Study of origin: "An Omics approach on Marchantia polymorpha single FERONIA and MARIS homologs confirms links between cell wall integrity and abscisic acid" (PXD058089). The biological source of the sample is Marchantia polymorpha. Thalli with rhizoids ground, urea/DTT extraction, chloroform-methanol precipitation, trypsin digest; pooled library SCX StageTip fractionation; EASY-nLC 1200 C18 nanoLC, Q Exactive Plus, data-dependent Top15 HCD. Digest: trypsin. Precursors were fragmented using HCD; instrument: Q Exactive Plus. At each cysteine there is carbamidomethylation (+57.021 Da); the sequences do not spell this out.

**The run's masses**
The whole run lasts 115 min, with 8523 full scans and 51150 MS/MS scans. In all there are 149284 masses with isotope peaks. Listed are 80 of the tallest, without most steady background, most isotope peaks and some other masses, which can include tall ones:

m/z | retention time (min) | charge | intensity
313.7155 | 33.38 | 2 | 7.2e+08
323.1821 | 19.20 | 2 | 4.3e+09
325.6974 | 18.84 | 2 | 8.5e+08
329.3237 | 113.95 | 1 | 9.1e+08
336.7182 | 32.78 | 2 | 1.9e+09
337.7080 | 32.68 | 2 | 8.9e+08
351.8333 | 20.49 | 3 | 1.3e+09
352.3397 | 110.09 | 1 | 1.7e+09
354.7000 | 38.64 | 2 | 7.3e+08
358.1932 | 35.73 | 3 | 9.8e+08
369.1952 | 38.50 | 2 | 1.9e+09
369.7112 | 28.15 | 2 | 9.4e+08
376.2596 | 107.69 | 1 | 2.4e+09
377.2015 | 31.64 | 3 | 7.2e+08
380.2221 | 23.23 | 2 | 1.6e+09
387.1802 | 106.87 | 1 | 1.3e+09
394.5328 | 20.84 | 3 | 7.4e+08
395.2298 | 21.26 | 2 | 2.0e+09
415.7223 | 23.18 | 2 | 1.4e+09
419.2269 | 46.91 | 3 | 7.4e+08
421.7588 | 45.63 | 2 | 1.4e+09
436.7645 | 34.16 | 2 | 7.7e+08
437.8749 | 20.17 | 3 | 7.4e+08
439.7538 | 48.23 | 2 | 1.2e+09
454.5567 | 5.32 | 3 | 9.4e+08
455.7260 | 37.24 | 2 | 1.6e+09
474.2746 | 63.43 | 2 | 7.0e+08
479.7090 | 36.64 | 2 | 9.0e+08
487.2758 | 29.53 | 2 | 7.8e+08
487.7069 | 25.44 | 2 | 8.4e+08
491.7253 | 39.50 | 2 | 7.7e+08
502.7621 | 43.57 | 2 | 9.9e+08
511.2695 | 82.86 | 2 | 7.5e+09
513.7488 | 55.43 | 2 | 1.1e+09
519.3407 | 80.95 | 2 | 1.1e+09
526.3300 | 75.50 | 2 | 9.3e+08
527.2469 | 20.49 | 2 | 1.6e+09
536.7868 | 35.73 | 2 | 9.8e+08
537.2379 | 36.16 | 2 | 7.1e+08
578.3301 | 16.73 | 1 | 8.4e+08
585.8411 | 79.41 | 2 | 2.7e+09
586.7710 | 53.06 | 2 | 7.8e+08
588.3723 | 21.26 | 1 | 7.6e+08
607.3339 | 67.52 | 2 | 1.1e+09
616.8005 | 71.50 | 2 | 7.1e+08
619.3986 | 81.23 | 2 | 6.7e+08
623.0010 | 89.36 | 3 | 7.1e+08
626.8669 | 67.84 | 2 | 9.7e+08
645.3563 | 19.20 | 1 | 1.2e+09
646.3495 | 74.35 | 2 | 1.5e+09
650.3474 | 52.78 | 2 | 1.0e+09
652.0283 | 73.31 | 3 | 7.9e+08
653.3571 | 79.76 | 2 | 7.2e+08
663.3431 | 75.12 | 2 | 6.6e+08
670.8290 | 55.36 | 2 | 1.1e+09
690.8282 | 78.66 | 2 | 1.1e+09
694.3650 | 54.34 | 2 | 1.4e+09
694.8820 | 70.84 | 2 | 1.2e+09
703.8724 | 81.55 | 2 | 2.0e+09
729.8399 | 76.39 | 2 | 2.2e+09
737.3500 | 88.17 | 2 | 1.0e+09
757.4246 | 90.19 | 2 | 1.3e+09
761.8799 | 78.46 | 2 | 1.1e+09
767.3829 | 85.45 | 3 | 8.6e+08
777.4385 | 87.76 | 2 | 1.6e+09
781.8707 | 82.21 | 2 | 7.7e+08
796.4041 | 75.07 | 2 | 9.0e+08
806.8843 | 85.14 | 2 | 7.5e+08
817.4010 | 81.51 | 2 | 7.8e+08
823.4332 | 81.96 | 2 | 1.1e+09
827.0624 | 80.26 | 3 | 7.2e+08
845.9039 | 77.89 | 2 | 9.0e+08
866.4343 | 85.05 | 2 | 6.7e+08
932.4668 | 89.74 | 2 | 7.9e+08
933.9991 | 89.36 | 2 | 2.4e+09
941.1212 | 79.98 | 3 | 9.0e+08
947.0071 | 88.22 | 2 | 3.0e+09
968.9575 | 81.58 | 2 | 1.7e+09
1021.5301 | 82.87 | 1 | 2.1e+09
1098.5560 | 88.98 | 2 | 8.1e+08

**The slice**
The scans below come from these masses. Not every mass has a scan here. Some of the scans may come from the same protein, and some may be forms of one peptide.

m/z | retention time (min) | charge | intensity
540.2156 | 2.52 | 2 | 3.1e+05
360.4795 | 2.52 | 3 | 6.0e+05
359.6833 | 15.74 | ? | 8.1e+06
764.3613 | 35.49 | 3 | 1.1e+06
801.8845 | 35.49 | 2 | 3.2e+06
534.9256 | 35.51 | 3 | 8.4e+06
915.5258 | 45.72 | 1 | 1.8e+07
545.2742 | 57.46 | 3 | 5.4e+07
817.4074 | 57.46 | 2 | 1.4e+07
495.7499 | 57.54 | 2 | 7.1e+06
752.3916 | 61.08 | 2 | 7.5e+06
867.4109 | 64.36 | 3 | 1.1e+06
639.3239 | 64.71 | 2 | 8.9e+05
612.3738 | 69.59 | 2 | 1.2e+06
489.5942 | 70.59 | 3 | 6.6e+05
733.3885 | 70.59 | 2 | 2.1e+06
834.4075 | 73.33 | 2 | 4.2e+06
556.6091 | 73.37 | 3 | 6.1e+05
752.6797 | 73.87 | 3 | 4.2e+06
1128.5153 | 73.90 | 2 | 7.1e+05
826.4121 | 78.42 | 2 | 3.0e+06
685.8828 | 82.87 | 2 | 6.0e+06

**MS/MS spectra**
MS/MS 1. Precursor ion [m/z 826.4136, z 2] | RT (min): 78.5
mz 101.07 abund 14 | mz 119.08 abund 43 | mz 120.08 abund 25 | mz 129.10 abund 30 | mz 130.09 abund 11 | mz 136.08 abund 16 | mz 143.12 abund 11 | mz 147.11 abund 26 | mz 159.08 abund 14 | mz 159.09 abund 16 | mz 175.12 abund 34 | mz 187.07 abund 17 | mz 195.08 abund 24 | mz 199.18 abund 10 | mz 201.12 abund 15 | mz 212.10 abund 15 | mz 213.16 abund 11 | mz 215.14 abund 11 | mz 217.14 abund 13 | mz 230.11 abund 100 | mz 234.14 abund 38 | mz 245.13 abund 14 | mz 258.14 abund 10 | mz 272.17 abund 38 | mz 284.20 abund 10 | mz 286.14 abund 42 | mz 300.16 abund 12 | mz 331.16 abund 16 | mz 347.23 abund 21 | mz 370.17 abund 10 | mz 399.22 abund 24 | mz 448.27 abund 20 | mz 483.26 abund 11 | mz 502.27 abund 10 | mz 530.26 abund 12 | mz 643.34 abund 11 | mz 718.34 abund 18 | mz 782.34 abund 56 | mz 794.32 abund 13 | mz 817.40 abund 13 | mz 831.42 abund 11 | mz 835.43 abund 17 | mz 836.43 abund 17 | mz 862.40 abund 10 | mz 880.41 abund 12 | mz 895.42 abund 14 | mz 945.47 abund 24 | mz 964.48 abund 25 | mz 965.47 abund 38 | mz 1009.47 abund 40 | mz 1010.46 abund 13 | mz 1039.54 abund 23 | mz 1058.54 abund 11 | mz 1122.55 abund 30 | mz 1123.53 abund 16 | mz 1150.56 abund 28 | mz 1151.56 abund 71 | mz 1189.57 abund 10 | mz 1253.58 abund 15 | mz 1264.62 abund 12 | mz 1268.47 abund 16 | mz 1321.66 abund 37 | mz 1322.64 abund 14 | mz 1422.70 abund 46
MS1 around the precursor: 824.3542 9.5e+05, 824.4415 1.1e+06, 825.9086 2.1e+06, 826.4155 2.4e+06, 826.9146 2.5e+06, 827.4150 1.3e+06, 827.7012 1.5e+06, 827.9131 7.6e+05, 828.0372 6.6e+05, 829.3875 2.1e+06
Explained peaks: a2 159.08 | y1 175.12 | b2 187.07 | a3 258.14 | b3 286.14 | b4 399.22 | a5 502.27 | b5 530.26 | b6 643.34 | y8 782.34 | precursor-H2O 2+ 817.40 | y9-CH4SO 831.42 | y9 895.42 | y10-CH4SO 945.47 | y10 1009.47 | y11 1122.55 | y12 1253.58
Leading candidate: GEVLMLNIGSM(+15.99)STGAR
ID confidence: highly likely
Likely interfering peptide: TQTGLWECNLTLSK [z=2] - y1 147.11 | b2 230.11 | y2 234.14 | b3 331.16 | y3 347.23 | y4 448.27 | y7 835.43 | y8 964.48 | y9 1150.56

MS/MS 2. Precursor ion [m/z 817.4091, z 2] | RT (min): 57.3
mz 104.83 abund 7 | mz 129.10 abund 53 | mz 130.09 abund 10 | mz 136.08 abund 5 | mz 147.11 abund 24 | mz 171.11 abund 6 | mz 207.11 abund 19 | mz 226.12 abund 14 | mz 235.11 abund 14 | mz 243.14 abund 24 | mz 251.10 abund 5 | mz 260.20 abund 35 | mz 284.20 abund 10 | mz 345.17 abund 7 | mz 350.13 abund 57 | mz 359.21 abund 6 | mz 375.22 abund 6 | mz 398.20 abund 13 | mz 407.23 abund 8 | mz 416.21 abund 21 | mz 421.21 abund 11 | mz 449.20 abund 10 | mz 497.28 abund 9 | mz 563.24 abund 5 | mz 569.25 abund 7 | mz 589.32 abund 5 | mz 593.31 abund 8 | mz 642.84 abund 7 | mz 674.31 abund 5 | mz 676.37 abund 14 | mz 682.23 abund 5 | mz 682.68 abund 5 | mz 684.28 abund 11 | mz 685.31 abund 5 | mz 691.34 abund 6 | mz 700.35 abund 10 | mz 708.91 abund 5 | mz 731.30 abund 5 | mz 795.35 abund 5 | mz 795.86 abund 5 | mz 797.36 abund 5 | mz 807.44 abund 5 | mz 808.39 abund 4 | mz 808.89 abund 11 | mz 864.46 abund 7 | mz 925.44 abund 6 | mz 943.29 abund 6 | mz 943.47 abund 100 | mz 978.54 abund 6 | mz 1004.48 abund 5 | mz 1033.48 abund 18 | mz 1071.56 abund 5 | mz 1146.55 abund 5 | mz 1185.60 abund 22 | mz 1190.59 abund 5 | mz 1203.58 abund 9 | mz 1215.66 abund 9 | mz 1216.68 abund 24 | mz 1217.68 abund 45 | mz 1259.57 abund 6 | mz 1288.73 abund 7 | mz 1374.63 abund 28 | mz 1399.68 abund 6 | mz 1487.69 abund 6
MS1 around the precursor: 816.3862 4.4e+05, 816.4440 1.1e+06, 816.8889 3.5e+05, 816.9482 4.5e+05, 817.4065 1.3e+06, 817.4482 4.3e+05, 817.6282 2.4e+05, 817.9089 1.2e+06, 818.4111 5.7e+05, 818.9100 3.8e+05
Explained peaks: y1-H2O 129.10 | y1-NH3 130.09 | y1 147.11 | a2 207.11 | int. PGA 226.12 | b2 235.11 | int. NK 243.14 | y2 260.20 | b3 350.13 | y3 375.22 | a4 421.21 | b4 449.20 | b5 563.24 | int. PGAEVD 569.25 | y5 589.32 | y11 2+ 593.31 | y12 2+ 642.84 | b6-NH3 674.31 | b6 691.34 | y13 2+ 700.35 | precursor-H2O 2+ 808.39 | precursor-NH3 2+ 808.89 | y9-H2O 925.44 | y9 943.47 | y10 1071.56 | y11 1185.60 | b12 1259.57 | b13 1374.63 | b14 1487.69
Leading candidate: SFDVNKPGAEVDDIK
ID confidence: almost certain

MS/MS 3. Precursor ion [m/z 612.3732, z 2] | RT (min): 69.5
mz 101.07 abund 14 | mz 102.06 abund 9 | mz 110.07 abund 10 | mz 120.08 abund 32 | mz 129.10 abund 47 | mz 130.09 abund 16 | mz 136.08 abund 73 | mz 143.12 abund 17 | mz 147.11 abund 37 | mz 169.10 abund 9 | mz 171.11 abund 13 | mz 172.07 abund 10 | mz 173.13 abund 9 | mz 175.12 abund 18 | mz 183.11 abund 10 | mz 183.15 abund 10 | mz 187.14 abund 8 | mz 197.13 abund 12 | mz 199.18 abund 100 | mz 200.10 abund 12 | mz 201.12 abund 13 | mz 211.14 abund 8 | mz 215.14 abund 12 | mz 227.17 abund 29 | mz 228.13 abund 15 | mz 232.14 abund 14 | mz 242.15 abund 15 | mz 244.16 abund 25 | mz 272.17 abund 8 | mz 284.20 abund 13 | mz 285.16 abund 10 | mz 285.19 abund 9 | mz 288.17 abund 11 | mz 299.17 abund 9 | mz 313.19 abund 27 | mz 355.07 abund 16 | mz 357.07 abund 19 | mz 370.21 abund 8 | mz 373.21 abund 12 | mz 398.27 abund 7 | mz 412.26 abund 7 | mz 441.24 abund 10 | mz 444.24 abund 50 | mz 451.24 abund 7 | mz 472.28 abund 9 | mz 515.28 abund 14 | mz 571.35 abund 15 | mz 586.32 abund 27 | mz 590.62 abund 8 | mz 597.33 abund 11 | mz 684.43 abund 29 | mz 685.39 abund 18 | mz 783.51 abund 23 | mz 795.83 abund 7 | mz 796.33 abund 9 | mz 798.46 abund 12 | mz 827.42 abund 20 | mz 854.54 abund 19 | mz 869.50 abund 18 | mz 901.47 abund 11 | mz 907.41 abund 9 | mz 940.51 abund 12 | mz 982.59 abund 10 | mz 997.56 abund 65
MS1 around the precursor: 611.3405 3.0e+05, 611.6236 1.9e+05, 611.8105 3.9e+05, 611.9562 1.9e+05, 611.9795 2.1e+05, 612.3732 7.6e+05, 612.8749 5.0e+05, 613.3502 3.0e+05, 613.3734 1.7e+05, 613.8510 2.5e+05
Explained peaks: Imm-E 102.06 | y1-H2O 129.10 | y1-NH3 130.09 | y1 147.11 | a2 199.18 | int. GAA 200.10 | b2 227.17 | int. IGA 242.15 | b3 284.20 | int. IGAA 313.19 | y4 444.24 | y5 515.28 | y6 586.32 | y7 685.39 | y8 798.46 | y9 869.50 | y11 997.56
Leading candidate: IIGAALVAAPAEK
ID confidence: almost certain
Likely interfering peptide: GNLITEPDIPR [z=2] - b2 172.07 | y1 175.12 | y2 272.17 | b3 285.16 | y5 597.33 | y7 827.42 | y8 940.51

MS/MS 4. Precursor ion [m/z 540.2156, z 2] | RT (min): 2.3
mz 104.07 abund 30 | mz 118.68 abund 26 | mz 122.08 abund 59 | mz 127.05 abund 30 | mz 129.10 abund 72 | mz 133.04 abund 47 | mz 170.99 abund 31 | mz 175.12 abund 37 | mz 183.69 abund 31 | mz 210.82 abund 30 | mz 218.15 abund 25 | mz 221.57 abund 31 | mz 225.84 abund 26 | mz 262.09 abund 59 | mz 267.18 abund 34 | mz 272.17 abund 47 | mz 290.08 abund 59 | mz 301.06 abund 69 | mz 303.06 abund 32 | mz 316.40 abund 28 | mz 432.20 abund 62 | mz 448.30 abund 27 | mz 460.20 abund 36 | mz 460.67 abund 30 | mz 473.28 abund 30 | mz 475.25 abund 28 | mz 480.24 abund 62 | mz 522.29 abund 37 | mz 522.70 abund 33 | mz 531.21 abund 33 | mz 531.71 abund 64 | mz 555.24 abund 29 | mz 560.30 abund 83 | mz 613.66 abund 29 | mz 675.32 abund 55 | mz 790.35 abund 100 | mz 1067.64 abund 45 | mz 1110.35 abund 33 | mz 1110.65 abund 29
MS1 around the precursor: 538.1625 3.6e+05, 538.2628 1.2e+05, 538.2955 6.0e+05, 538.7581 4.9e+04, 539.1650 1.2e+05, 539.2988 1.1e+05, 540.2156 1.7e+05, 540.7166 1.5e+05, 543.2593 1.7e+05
Explained peaks: a1 133.04 | y1 175.12 | a2 262.09 | y2 272.17 | b2 290.08 | y3 432.20 | y7 2+ 460.20 | precursor-H2O 2+ 531.21 | precursor-NH3 2+ 531.71 | y4 560.30 | y5 675.32 | y6 790.35
Leading candidate: CEDDKCPR
ID confidence: almost certain

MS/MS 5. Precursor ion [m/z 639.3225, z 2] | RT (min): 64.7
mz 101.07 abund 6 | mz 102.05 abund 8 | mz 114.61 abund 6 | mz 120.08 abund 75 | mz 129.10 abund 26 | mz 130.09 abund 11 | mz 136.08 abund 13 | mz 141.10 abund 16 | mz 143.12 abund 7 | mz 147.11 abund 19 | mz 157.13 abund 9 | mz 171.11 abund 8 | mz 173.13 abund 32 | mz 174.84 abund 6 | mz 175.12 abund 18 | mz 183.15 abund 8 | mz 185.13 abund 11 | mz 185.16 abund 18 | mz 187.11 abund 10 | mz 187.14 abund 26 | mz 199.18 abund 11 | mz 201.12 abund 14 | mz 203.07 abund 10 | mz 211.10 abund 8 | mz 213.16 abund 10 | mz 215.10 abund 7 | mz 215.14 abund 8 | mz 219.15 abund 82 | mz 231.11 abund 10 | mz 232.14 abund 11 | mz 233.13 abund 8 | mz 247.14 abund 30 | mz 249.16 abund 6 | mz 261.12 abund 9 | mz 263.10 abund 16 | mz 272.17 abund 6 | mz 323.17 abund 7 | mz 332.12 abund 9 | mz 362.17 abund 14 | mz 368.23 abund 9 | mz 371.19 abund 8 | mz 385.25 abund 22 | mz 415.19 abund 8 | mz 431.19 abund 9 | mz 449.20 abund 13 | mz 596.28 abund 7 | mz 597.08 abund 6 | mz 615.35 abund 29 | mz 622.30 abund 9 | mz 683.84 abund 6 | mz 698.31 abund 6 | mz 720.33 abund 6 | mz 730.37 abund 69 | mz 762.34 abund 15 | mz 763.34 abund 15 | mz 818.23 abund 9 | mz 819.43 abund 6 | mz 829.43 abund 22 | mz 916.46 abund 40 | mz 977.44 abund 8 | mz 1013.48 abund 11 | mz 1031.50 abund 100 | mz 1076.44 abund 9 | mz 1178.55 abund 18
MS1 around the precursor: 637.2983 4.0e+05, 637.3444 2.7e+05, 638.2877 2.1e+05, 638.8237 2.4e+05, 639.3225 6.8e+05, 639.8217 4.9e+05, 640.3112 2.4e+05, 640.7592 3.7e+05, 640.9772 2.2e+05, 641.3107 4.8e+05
Explained peaks: Imm-E 102.05 | Imm-F 120.08 | y1 175.12 | int. SV 187.11 | int. DS 203.07 | int. VD 215.10 | a2 219.15 | b2 247.14 | int. FD 263.10 | b3 362.17 | y3-NH3 368.23 | y3 385.25 | b4-H2O 431.19 | b4 449.20 | y5 615.35 | y6 730.37 | y7 829.43 | y8 916.46 | y9-H2O 1013.48 | y9 1031.50 | y10 1178.55
Leading candidate: VFDSVDTEPLR
ID confidence: almost certain

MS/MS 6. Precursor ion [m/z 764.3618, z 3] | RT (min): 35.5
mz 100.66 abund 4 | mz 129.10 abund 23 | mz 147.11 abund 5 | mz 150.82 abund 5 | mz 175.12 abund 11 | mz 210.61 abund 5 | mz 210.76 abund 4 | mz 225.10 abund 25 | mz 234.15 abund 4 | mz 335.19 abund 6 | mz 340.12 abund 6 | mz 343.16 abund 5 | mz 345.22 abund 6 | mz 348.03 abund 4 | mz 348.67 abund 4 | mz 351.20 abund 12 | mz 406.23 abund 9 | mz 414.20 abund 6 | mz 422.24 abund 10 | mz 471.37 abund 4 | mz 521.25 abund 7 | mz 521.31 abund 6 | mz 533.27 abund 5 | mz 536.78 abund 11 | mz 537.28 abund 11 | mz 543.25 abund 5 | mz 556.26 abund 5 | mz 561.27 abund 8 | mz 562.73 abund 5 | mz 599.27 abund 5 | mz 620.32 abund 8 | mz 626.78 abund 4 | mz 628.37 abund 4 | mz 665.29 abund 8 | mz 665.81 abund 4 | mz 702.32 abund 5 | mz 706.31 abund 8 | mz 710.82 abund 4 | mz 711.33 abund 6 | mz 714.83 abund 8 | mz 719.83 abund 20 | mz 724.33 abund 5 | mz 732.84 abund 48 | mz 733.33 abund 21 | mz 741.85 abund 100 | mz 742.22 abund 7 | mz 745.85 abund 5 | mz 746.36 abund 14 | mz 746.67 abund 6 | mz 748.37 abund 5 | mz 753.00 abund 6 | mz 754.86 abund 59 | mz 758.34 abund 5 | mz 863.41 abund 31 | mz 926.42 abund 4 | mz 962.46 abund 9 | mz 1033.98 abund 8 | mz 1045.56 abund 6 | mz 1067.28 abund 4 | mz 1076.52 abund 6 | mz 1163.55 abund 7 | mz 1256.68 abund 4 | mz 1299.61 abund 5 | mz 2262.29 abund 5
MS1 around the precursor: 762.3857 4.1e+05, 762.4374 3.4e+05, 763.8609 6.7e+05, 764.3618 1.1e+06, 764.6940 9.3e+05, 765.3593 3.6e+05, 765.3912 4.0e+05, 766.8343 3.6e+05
Explained peaks: y1-H2O 129.10 | y1 147.11 | b2 225.10 | y2 234.15 | y3 335.19 | b3 340.12 | int. VDQ 343.16 | y4 406.23 | int. QVDA 414.20 | b11-H2O 2+ 599.27 | y6 620.32 | b12 2+ 665.29 | b13-NH3 2+ 706.31 | b13 2+ 714.83 | y7 748.37 | precursor-H2O 3+ 758.34 | y8 863.41 | b8 926.42 | y9 962.46 | y19 2+ 1033.98 | y10 1076.52 | y11 1163.55
Leading candidate: SHDSEKLETTSNVDQVDATSK
ID confidence: almost certain

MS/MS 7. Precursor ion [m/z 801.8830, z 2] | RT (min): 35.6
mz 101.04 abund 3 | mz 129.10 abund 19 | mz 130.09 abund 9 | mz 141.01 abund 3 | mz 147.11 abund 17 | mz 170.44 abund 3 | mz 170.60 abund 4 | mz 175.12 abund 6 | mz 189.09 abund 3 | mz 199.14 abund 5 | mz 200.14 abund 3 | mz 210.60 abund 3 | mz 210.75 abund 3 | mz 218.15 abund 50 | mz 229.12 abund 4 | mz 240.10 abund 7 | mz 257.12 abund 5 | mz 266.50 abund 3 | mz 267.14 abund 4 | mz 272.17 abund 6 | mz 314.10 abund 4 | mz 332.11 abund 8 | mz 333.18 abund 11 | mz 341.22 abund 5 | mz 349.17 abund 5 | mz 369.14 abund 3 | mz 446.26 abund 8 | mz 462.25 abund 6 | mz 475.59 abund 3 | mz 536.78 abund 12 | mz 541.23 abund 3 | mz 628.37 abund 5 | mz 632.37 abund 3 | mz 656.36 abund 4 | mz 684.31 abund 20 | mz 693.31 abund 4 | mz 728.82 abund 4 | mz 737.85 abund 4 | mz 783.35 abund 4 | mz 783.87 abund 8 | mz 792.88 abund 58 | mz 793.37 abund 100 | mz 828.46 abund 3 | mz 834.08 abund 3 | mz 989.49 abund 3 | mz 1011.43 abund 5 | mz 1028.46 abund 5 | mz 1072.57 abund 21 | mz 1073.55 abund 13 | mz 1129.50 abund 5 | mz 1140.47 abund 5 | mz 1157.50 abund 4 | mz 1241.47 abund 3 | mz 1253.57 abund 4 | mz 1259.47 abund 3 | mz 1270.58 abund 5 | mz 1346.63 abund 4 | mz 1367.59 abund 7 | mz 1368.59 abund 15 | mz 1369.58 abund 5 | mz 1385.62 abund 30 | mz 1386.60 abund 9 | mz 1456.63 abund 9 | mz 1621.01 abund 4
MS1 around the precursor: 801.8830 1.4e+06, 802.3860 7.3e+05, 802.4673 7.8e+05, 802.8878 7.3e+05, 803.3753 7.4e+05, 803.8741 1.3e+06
Explained peaks: y1-H2O 129.10 | y1-NH3 130.09 | y1 147.11 | y2-H2O 200.14 | y2 218.15 | int. LD 229.12 | b2-NH3 240.10 | b2 257.12 | y3 333.18 | b3-NH3 369.14 | y4 446.26 | b11-H2O 2+ 684.31 | b11 2+ 693.31 | b12 2+ 728.82 | y12 2+ 737.85 | precursor-H2O 2+ 792.88 | precursor-NH3 2+ 793.37 | y8 989.49 | b8-NH3 1011.43 | b8 1028.46 | b9-NH3 1140.47 | b9 1157.50 | b10-NH3 1253.57 | b10 1270.58 | y11 1346.63 | b11-H2O 1367.59 | b11-NH3 1368.59 | b11 1385.62 | b12 1456.63
Leading candidate: QQELDREEELDAK
ID confidence: almost certain

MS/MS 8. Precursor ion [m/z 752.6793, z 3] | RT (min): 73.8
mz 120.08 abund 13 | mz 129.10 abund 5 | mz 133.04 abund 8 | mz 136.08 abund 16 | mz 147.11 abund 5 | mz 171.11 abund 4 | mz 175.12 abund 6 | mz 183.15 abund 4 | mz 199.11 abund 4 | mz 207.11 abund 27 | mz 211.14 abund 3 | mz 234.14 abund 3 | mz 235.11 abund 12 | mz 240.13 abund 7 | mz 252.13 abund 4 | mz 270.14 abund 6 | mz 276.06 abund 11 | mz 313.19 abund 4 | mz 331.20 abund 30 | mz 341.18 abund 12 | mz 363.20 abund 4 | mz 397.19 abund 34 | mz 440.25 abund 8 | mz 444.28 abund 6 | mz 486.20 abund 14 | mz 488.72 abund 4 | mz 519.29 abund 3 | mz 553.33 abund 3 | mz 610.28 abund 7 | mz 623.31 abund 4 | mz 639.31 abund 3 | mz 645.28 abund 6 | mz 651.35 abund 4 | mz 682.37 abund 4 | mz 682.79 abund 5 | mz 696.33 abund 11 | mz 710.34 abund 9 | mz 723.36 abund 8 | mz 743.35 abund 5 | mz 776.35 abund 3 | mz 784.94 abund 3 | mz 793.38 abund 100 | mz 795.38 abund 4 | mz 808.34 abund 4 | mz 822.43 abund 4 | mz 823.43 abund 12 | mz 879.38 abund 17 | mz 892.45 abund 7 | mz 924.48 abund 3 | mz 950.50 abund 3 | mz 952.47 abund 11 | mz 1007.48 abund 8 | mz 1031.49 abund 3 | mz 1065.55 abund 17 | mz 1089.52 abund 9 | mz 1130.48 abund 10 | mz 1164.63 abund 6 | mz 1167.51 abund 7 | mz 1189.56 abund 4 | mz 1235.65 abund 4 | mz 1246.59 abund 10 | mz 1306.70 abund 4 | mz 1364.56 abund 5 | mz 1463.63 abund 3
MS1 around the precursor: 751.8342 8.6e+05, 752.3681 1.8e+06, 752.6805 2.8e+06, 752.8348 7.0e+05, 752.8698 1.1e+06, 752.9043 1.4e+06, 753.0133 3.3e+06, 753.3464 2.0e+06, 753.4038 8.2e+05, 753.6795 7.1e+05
Explained peaks: Imm-F 120.08 | Imm-C(cam) 133.04 | Imm-Y 136.08 | y1 175.12 | int. PL-CO 183.15 | a2 207.11 | int. PL 211.14 | b2 235.11 | int. CD 276.06 | y3 363.20 | y7 2+ 397.19 | int. PLCD 486.20 | b10 2+ 488.72 | y5 639.31 | b13 2+ 682.79 | y6 696.33 | y7-NH3 776.35 | y7 793.38 | b8 808.34 | b9 879.38 | y8 892.45 | y9 1007.48 | b11 1089.52 | y10 1167.51 | b13 1364.56 | b14 1463.63
Leading candidate: AYGSGKEDAPLCDVPGFESTR
ID confidence: almost certain

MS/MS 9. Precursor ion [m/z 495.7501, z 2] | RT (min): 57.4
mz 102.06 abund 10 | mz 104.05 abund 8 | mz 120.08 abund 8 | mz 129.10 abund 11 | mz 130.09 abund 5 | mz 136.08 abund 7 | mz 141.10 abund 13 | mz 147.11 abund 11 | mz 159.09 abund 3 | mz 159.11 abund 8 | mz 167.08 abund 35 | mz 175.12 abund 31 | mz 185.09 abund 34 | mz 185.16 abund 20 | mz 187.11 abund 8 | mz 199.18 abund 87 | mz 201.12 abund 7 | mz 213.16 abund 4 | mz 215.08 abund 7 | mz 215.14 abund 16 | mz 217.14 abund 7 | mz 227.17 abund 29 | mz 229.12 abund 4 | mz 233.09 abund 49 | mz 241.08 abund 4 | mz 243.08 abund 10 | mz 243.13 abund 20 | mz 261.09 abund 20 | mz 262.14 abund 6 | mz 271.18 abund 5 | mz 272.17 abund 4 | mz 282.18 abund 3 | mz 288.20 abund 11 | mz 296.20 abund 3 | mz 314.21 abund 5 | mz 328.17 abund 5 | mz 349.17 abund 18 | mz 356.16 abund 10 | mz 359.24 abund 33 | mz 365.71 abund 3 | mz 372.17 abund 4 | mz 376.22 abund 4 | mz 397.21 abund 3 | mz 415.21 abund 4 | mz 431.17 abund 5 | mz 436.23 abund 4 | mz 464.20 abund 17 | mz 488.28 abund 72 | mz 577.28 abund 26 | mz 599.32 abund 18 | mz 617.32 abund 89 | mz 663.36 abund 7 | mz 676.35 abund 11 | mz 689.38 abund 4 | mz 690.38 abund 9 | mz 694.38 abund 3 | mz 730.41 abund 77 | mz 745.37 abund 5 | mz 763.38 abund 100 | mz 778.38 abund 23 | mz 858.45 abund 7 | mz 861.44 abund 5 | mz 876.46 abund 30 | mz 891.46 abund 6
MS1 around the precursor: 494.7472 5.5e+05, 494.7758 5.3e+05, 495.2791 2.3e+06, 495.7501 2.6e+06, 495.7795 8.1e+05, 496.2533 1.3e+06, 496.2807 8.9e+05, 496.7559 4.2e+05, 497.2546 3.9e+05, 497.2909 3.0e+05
Explained peaks: a1 102.06 | Imm-M 104.05 | y1 175.12 | int. LE-CO 215.14 | a2 233.09 | b2-H2O 243.08 | int. LE 243.13 | b2 261.09 | y2-NH3 271.18 | y2 288.20 | b3-H2O 356.16 | y3 359.24 | y6 2+ 365.71 | int. LEE 372.17 | y4 488.28 | y5-H2O 599.32 | y5 617.32 | y6 730.41
Leading candidate: EMLEEALR
ID confidence: almost certain
Likely interfering peptide: ILSVLDSDK [z=2] - y1 147.11 | b2 227.17 | y2 262.14 | b3 314.21 | y3 349.17 | y4 464.20 | y5 577.28 | y6 676.35 | y7 763.38 | y8 876.46

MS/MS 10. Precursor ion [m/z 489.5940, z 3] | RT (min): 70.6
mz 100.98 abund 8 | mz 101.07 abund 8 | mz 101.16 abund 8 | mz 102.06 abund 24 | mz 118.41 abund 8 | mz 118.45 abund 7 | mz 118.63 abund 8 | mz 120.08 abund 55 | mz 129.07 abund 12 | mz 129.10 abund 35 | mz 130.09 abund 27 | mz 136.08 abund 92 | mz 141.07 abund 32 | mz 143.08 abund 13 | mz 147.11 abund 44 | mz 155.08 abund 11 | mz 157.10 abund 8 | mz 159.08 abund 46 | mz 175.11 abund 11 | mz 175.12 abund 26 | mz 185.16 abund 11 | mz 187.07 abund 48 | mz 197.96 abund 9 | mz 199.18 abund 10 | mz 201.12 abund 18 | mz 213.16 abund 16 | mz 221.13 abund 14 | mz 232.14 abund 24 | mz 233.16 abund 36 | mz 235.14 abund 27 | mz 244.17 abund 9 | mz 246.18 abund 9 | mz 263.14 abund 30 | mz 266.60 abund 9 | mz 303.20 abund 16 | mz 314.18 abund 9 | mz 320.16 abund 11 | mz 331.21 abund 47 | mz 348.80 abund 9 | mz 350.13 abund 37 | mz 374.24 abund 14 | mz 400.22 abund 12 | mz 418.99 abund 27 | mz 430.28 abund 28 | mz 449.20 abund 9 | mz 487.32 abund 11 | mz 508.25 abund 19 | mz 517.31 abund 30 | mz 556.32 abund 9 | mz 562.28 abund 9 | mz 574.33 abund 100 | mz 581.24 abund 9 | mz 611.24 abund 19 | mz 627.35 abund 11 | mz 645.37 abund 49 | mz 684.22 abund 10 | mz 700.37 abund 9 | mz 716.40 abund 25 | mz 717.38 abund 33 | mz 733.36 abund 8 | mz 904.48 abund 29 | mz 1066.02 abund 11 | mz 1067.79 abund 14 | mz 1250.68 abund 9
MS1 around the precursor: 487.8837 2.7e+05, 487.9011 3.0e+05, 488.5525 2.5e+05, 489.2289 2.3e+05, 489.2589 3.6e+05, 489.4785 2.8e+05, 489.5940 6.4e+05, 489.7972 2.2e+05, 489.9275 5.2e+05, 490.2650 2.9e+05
Explained peaks: int. AG-CO 101.07 | Imm-E 102.06 | int. AG 129.07 | int. VG-CO 129.10 | Imm-Y 136.08 | int. AA 143.08 | int. VG 157.10 | a2 159.08 | y1 175.12 | int. VI-CO 185.16 | b2 187.07 | int. IS 201.12 | int. VI 213.16 | y2 232.14 | int. YV-CO 235.14 | int. YV 263.14 | y3-NH3 314.18 | y3 331.21 | b3 350.13 | y9-H2O 2+ 400.22 | y4 430.28 | b4 449.20 | y5 517.31 | y6-H2O 556.32 | b5 562.28 | y6 574.33 | y7-H2O 627.35 | y7 645.37 | y8 716.40 | y10 904.48
Leading candidate: GEYVISTAAGSVVGR at M+1
ID confidence: almost certain

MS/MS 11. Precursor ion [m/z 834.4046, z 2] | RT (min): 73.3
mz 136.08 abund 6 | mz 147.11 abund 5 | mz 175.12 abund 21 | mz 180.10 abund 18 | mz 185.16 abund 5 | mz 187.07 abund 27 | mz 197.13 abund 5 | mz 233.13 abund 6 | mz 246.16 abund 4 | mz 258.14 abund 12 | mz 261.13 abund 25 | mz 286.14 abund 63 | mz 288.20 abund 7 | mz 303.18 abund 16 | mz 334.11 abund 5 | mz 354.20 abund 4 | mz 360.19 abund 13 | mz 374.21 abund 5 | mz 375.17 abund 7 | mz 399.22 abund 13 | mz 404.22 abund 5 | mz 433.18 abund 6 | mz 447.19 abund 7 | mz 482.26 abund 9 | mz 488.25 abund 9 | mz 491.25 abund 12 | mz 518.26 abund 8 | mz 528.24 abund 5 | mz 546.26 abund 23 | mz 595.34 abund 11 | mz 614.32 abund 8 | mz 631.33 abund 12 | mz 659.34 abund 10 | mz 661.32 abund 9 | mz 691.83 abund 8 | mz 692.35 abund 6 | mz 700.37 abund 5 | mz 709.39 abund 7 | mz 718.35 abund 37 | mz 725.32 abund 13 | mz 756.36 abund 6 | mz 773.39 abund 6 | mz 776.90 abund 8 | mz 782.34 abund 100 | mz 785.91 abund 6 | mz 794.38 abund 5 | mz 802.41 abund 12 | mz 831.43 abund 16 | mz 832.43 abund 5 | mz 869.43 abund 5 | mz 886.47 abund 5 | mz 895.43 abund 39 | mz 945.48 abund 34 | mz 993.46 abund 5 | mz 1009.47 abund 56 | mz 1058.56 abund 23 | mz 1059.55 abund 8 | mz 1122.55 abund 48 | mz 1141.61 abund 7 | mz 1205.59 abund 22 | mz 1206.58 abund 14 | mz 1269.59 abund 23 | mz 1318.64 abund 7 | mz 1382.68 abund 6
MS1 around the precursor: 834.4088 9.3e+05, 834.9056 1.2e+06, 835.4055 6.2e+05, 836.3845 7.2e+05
Relative to scan 1, this peptide measures about 15.98 Da heavier. Recurring here: that scan's b2, b3, b4, y1, y8, y9, y10 and y11. Moved by the same mass: scan 1's b5 to 546.26.
Explained peaks: y1 175.12 | b2 187.07 | int. LM(+15.99)-CO 233.13 | y2 246.16 | a3 258.14 | int. LM(+15.99) 261.13 | b3 286.14 | y3 303.18 | int. VLM(+15.99) 360.19 | int. LM(+15.99)L 374.21 | int. M(+15.99)LN 375.17 | b4 399.22 | y4 404.22 | b5-CH4SO 482.26 | int. LM(+15.99)LN 488.25 | y5 491.25 | a5 518.26 | b5-H2O 528.24 | b5 546.26 | b6-CH4SO 595.34 | b6 659.34 | y7-CH4SO 661.32 | y13 2+ 691.83 | b7-CH4SO 709.39 | y8-CH4SO 718.35 | y7 725.32 | b7-NH3 756.36 | b7 773.39 | y8 782.34 | precursor-CH4SO 2+ 802.41 | b8 886.47 | y9 895.43 | y10-CH4SO 945.48 | y10 1009.47 | y11-CH4SO 1058.56 | y11 1122.55 | y12-CH4SO 1205.59 | y12 1269.59 | y13 1382.68
Leading candidate: GEVLM(+15.99)LNIGSM(+15.99)STGAR
ID confidence: almost certain

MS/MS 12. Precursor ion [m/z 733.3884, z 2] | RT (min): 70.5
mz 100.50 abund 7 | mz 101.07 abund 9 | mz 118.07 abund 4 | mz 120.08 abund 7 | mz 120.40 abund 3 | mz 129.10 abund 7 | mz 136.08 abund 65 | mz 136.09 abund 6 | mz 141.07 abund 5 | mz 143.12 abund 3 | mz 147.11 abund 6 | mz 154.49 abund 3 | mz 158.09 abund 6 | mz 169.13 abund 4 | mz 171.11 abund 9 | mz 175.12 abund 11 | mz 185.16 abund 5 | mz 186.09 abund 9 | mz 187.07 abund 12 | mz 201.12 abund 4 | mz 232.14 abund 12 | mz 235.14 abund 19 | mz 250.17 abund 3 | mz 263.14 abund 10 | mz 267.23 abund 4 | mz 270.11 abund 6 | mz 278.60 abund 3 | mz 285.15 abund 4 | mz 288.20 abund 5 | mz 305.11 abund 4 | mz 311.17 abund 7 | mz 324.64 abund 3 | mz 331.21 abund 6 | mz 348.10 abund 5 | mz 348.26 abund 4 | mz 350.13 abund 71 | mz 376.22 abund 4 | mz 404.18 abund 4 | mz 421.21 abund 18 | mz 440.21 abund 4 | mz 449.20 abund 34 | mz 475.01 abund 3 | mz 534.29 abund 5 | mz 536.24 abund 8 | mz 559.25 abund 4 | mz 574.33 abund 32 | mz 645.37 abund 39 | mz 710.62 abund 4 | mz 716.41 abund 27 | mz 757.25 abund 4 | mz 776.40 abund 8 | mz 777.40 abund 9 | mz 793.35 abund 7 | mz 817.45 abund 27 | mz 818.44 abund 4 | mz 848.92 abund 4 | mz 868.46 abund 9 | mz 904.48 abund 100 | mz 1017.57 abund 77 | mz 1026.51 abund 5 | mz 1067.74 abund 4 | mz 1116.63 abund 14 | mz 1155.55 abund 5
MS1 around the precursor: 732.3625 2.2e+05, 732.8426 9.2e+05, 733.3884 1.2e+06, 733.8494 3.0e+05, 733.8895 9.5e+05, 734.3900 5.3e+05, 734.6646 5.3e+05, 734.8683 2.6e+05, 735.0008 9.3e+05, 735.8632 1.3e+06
Explained peaks: Imm-Y 136.08 | y1-NH3 158.09 | y1 175.12 | b2 187.07 | int. IS 201.12 | y2 232.14 | int. YV-CO 235.14 | int. YV 263.14 | y3 331.21 | b3 350.13 | int. YVI 376.22 | a4 421.21 | b4 449.20 | y6 574.33 | y7 645.37 | y8 716.41 | y9 817.45 | y10 904.48 | y11 1017.57 | y12 1116.63
Leading candidate: GEYVISTAAGSVVGR
ID confidence: almost certain

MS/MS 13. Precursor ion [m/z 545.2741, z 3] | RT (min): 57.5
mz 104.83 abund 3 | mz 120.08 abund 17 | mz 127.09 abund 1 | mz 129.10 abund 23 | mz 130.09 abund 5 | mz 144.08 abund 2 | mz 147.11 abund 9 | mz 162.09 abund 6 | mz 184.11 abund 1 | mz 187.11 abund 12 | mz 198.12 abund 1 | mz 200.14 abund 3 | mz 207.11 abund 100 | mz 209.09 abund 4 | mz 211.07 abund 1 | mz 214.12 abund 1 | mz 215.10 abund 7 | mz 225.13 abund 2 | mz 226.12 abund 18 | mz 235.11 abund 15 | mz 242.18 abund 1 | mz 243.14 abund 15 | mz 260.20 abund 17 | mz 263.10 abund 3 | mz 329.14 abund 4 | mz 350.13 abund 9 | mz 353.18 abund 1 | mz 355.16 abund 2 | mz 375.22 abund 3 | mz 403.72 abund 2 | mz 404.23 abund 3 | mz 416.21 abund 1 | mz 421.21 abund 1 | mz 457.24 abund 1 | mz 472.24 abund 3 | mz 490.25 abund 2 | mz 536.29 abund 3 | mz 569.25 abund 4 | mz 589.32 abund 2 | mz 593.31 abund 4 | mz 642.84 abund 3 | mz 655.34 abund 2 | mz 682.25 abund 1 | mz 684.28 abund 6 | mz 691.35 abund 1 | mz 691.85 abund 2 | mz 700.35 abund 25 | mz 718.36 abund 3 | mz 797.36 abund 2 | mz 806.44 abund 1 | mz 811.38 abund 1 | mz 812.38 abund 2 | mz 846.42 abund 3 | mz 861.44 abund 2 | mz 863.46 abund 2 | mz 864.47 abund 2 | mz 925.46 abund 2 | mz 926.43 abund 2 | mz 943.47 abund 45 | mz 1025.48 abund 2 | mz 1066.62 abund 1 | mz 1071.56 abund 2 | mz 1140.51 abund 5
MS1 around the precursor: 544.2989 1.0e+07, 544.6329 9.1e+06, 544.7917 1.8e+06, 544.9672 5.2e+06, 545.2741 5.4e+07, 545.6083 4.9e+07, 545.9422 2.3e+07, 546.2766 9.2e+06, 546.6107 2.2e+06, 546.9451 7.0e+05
Same neutral mass as scan 2, at another charge and at about the same time. Shared peaks include that scan's y2, y3, y5, y9, y10, y11 2+, y12 2+ and y13 2+.
Explained peaks: Imm-F 120.08 | y1-H2O 129.10 | y1-NH3 130.09 | y1 147.11 | int. DV-CO 187.11 | a2 207.11 | int. VN 214.12 | int. DV 215.10 | int. PGA 226.12 | b2 235.11 | y2-H2O 242.18 | int. NK 243.14 | y2 260.20 | int. FD 263.10 | int. DVN 329.14 | b3 350.13 | int. PGAE 355.16 | y3 375.22 | int. DVNK 457.24 | y9 2+ 472.24 | y4 490.25 | y10 2+ 536.29 | int. PGAEVD 569.25 | y5 589.32 | y11 2+ 593.31 | y12 2+ 642.84 | y13-NH3 2+ 691.85 | y13 2+ 700.35 | y6 718.36 | y8 846.42 | y9-H2O 925.46 | y9 943.47 | y10 1071.56
Leading candidate: SFDVNKPGAEVDDIK
ID confidence: almost certain
Likely interfering peptide: TDKAPAALGPYSQAIK [z=3] - b4 416.21 | b7 655.34 | y7 806.44 | y8 863.46

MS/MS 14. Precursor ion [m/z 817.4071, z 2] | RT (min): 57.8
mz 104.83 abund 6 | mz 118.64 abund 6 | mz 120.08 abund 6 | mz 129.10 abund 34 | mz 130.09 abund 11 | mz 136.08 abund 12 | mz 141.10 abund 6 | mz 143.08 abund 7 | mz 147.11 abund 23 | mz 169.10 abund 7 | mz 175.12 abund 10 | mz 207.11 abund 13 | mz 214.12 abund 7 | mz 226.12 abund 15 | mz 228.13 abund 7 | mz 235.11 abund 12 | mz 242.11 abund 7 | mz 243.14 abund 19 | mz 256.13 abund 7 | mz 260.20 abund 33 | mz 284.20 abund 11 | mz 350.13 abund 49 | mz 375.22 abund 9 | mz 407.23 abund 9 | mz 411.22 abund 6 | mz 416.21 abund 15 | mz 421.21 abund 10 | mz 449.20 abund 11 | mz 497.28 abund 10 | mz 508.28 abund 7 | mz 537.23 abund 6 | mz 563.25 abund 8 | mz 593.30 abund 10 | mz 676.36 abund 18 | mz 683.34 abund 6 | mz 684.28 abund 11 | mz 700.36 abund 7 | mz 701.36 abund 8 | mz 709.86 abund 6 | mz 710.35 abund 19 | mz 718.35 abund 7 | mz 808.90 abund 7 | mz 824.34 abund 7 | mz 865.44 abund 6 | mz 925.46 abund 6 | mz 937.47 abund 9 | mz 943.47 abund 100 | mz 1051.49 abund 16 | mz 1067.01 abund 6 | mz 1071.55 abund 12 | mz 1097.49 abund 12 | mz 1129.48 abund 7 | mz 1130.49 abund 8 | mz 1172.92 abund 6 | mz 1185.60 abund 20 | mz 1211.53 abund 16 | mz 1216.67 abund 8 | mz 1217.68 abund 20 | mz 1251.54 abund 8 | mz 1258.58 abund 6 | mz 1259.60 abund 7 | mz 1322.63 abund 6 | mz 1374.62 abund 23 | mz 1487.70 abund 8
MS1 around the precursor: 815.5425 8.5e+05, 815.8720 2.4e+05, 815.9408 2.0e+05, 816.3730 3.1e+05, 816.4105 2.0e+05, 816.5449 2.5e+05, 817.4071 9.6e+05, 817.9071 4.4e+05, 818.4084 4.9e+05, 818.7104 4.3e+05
The same neutral mass as scan 13, in a different charge state and at about the same time. Shared peaks include scan 13's y1, y2, y3, y6, y9, y10, y11 2+ and y13 2+.
Explained peaks: Imm-F 120.08 | y1-H2O 129.10 | y1-NH3 130.09 | y1 147.11 | a2 207.11 | int. VN 214.12 | int. PGA 226.12 | b2 235.11 | int. NK 243.14 | y2 260.20 | b3 350.13 | y3 375.22 | a4 421.21 | b4 449.20 | b5 563.25 | y11 2+ 593.30 | y13 2+ 700.36 | y6 718.35 | precursor-NH3 2+ 808.90 | y9-H2O 925.46 | y9 943.47 | y10 1071.55 | y11 1185.60 | b12 1259.60 | b13 1374.62 | b14 1487.70
Leading candidate: SFDVNKPGAEVDDIK
ID confidence: almost certain

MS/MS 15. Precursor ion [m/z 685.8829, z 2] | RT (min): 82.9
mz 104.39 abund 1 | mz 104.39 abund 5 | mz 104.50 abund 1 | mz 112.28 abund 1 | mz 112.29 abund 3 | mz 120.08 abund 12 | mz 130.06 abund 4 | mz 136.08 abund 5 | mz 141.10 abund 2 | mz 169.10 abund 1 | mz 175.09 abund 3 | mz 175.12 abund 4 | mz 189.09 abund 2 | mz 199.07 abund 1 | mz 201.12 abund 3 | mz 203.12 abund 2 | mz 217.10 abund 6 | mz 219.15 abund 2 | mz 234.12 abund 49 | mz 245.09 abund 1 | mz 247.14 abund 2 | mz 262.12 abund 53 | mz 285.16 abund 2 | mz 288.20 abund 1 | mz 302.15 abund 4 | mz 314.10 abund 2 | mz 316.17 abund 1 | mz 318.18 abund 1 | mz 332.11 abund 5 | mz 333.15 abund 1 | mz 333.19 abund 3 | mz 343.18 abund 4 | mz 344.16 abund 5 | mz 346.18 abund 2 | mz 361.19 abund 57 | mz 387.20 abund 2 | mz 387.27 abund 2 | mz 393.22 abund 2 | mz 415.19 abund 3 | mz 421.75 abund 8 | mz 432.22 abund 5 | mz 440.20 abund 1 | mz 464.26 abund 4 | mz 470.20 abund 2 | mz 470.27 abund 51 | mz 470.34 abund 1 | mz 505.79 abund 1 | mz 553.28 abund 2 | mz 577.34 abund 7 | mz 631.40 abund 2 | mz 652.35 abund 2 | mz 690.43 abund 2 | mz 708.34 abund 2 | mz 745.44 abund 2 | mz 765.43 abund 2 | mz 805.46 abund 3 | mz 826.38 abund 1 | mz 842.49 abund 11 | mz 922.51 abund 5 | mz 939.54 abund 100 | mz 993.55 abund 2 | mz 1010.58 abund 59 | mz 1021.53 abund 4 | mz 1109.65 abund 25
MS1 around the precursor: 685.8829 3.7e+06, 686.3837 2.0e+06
Explained peaks: Imm-F 120.08 | int. AP-CO 141.10 | int. AP 169.10 | y1 175.12 | int. FV-CO 219.15 | a2 234.12 | b2-NH3 245.09 | int. FV 247.14 | b2 262.12 | y2 288.20 | int. FVA 318.18 | a3 333.19 | b3-H2O 343.18 | b3-NH3 344.16 | b3 361.19 | y3 387.27 | b4-NH3 415.19 | y7 2+ 421.75 | b4 432.22 | int. PPNM 440.20 | y8 2+ 470.27 | y9 2+ 505.79 | int. PPNMI 553.28 | y5 631.40 | int. PPNMIV 652.35 | y6 745.44 | y7 842.49 | y8-NH3 922.51 | y8 939.54 | y9-NH3 993.55 | y9 1010.58 | y10 1109.65
Leading candidate: NFVAPPNMIVIR
ID confidence: almost certain

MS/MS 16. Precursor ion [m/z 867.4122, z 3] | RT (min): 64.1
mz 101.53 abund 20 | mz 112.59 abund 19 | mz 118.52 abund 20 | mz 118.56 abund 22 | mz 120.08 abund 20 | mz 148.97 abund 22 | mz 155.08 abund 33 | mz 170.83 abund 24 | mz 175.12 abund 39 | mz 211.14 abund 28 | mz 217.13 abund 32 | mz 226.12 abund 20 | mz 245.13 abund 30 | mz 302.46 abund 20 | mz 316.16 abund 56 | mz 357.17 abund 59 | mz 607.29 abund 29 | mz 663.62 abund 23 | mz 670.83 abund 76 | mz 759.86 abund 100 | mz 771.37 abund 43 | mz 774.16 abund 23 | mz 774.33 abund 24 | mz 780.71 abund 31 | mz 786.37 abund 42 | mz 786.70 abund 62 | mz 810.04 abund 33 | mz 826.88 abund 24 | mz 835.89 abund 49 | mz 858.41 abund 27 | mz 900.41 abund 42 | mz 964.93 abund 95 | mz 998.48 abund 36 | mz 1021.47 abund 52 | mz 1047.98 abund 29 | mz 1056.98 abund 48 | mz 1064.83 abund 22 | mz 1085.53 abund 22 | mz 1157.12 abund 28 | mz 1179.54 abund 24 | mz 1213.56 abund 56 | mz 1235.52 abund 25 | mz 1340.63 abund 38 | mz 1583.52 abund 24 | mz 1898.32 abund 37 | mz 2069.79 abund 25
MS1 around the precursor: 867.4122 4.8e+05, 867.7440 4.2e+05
Explained peaks: Imm-F 120.08 | b2-H2O 155.08 | y1 175.12 | b3-H2O 226.12 | y5-H2O 2+ 245.13 | y3-NH3 316.16 | y14 2+ 670.83 | y17 2+ 771.37 | y25 3+ 810.04 | y18-H2O 2+ 826.88 | y18 2+ 835.89 | y19 2+ 900.41 | y20 2+ 964.93 | y10 998.48 | y21 2+ 1021.47 | y22-H2O 2+ 1047.98 | y22 2+ 1056.98 | y11 1085.53 | b26 2+ 1213.56 | y14 1340.63
Leading candidate: ATAPFAIEEEGGSPASSPAHSVSSGTR
ID confidence: highly likely

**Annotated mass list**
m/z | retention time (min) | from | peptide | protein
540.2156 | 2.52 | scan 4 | CEDDKCPR | protein-synthesizing GTPase (A0A176VKA8)
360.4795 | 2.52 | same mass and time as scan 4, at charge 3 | CEDDKCPR | protein-synthesizing GTPase (A0A176VKA8)
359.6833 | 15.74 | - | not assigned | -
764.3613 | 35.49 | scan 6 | SHDSEKLETTSNVDQVDATSK | BEACH domain-containing protein (A0AAF6ASZ3)
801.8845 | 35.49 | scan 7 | QQELDREEELDAK | ABC transporter domain-containing protein (A0A176VQF0)
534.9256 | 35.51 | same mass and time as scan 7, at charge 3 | QQELDREEELDAK | ABC transporter domain-containing protein (A0A176VQF0)
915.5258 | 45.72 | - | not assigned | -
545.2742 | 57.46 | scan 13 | SFDVNKPGAEVDDIK | protein-synthesizing GTPase (A0A176VKA8)
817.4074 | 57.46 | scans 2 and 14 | SFDVNKPGAEVDDIK | protein-synthesizing GTPase (A0A176VKA8)
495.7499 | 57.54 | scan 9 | EMLEEALR | ABC transporter domain-containing protein (A0A176VQF0)
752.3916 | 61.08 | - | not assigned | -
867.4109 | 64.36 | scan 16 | ATAPFAIEEEGGSPASSPAHSVSSGTR | BEACH domain-containing protein (A0AAF6ASZ3)
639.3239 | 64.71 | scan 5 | VFDSVDTEPLR | BEACH domain-containing protein (A0AAF6ASZ3)
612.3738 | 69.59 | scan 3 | IIGAALVAAPAEK | BEACH domain-containing protein (A0AAF6ASZ3)
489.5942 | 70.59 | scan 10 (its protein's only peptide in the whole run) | GEYVISTAAGSVVGR at M+1 | Enoyl reductase (ER) domain-containing protein (A0A176VXU2) (rests on one peptide)
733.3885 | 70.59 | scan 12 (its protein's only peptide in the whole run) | GEYVISTAAGSVVGR | Enoyl reductase (ER) domain-containing protein (A0A176VXU2) (rests on one peptide)
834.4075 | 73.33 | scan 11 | GEVLM(+15.99)LNIGSM(+15.99)STGAR | protein-synthesizing GTPase (A0A176VKA8)
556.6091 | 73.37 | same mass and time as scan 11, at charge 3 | GEVLM(+15.99)LNIGSM(+15.99)STGAR | protein-synthesizing GTPase (A0A176VKA8)
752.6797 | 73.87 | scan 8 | AYGSGKEDAPLCDVPGFESTR | protein-synthesizing GTPase (A0A176VKA8)
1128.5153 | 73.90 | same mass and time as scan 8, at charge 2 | AYGSGKEDAPLCDVPGFESTR | protein-synthesizing GTPase (A0A176VKA8)
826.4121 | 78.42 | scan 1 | GEVLMLNIGSM(+15.99)STGAR | protein-synthesizing GTPase (A0A176VKA8)
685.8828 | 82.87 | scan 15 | NFVAPPNMIVIR | protein-synthesizing GTPase (A0A176VKA8)

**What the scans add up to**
- Scans 1, 2, 4, 8, 11, 13, 14 and 15: 5 peptides of protein-synthesizing GTPase (AXG93_891s1120, A0A176VKA8). These scans cover residues 82-89, 95-115, 241-267 and 393-408 of its 474 residues.
- Scans 3, 5, 6 and 16: 4 peptides of BEACH domain-containing protein (Mp_1g22060, A0AAF6ASZ3). These scans cover residues 111-137, 730-740, 1794-1806 and 2558-2578 of its 3476 residues.
- Scans 7 and 9: 2 peptides of ABC transporter domain-containing protein (AXG93_531s1050, A0A176VQF0). These scans cover residues 754-761 and 811-823 of its 866 residues.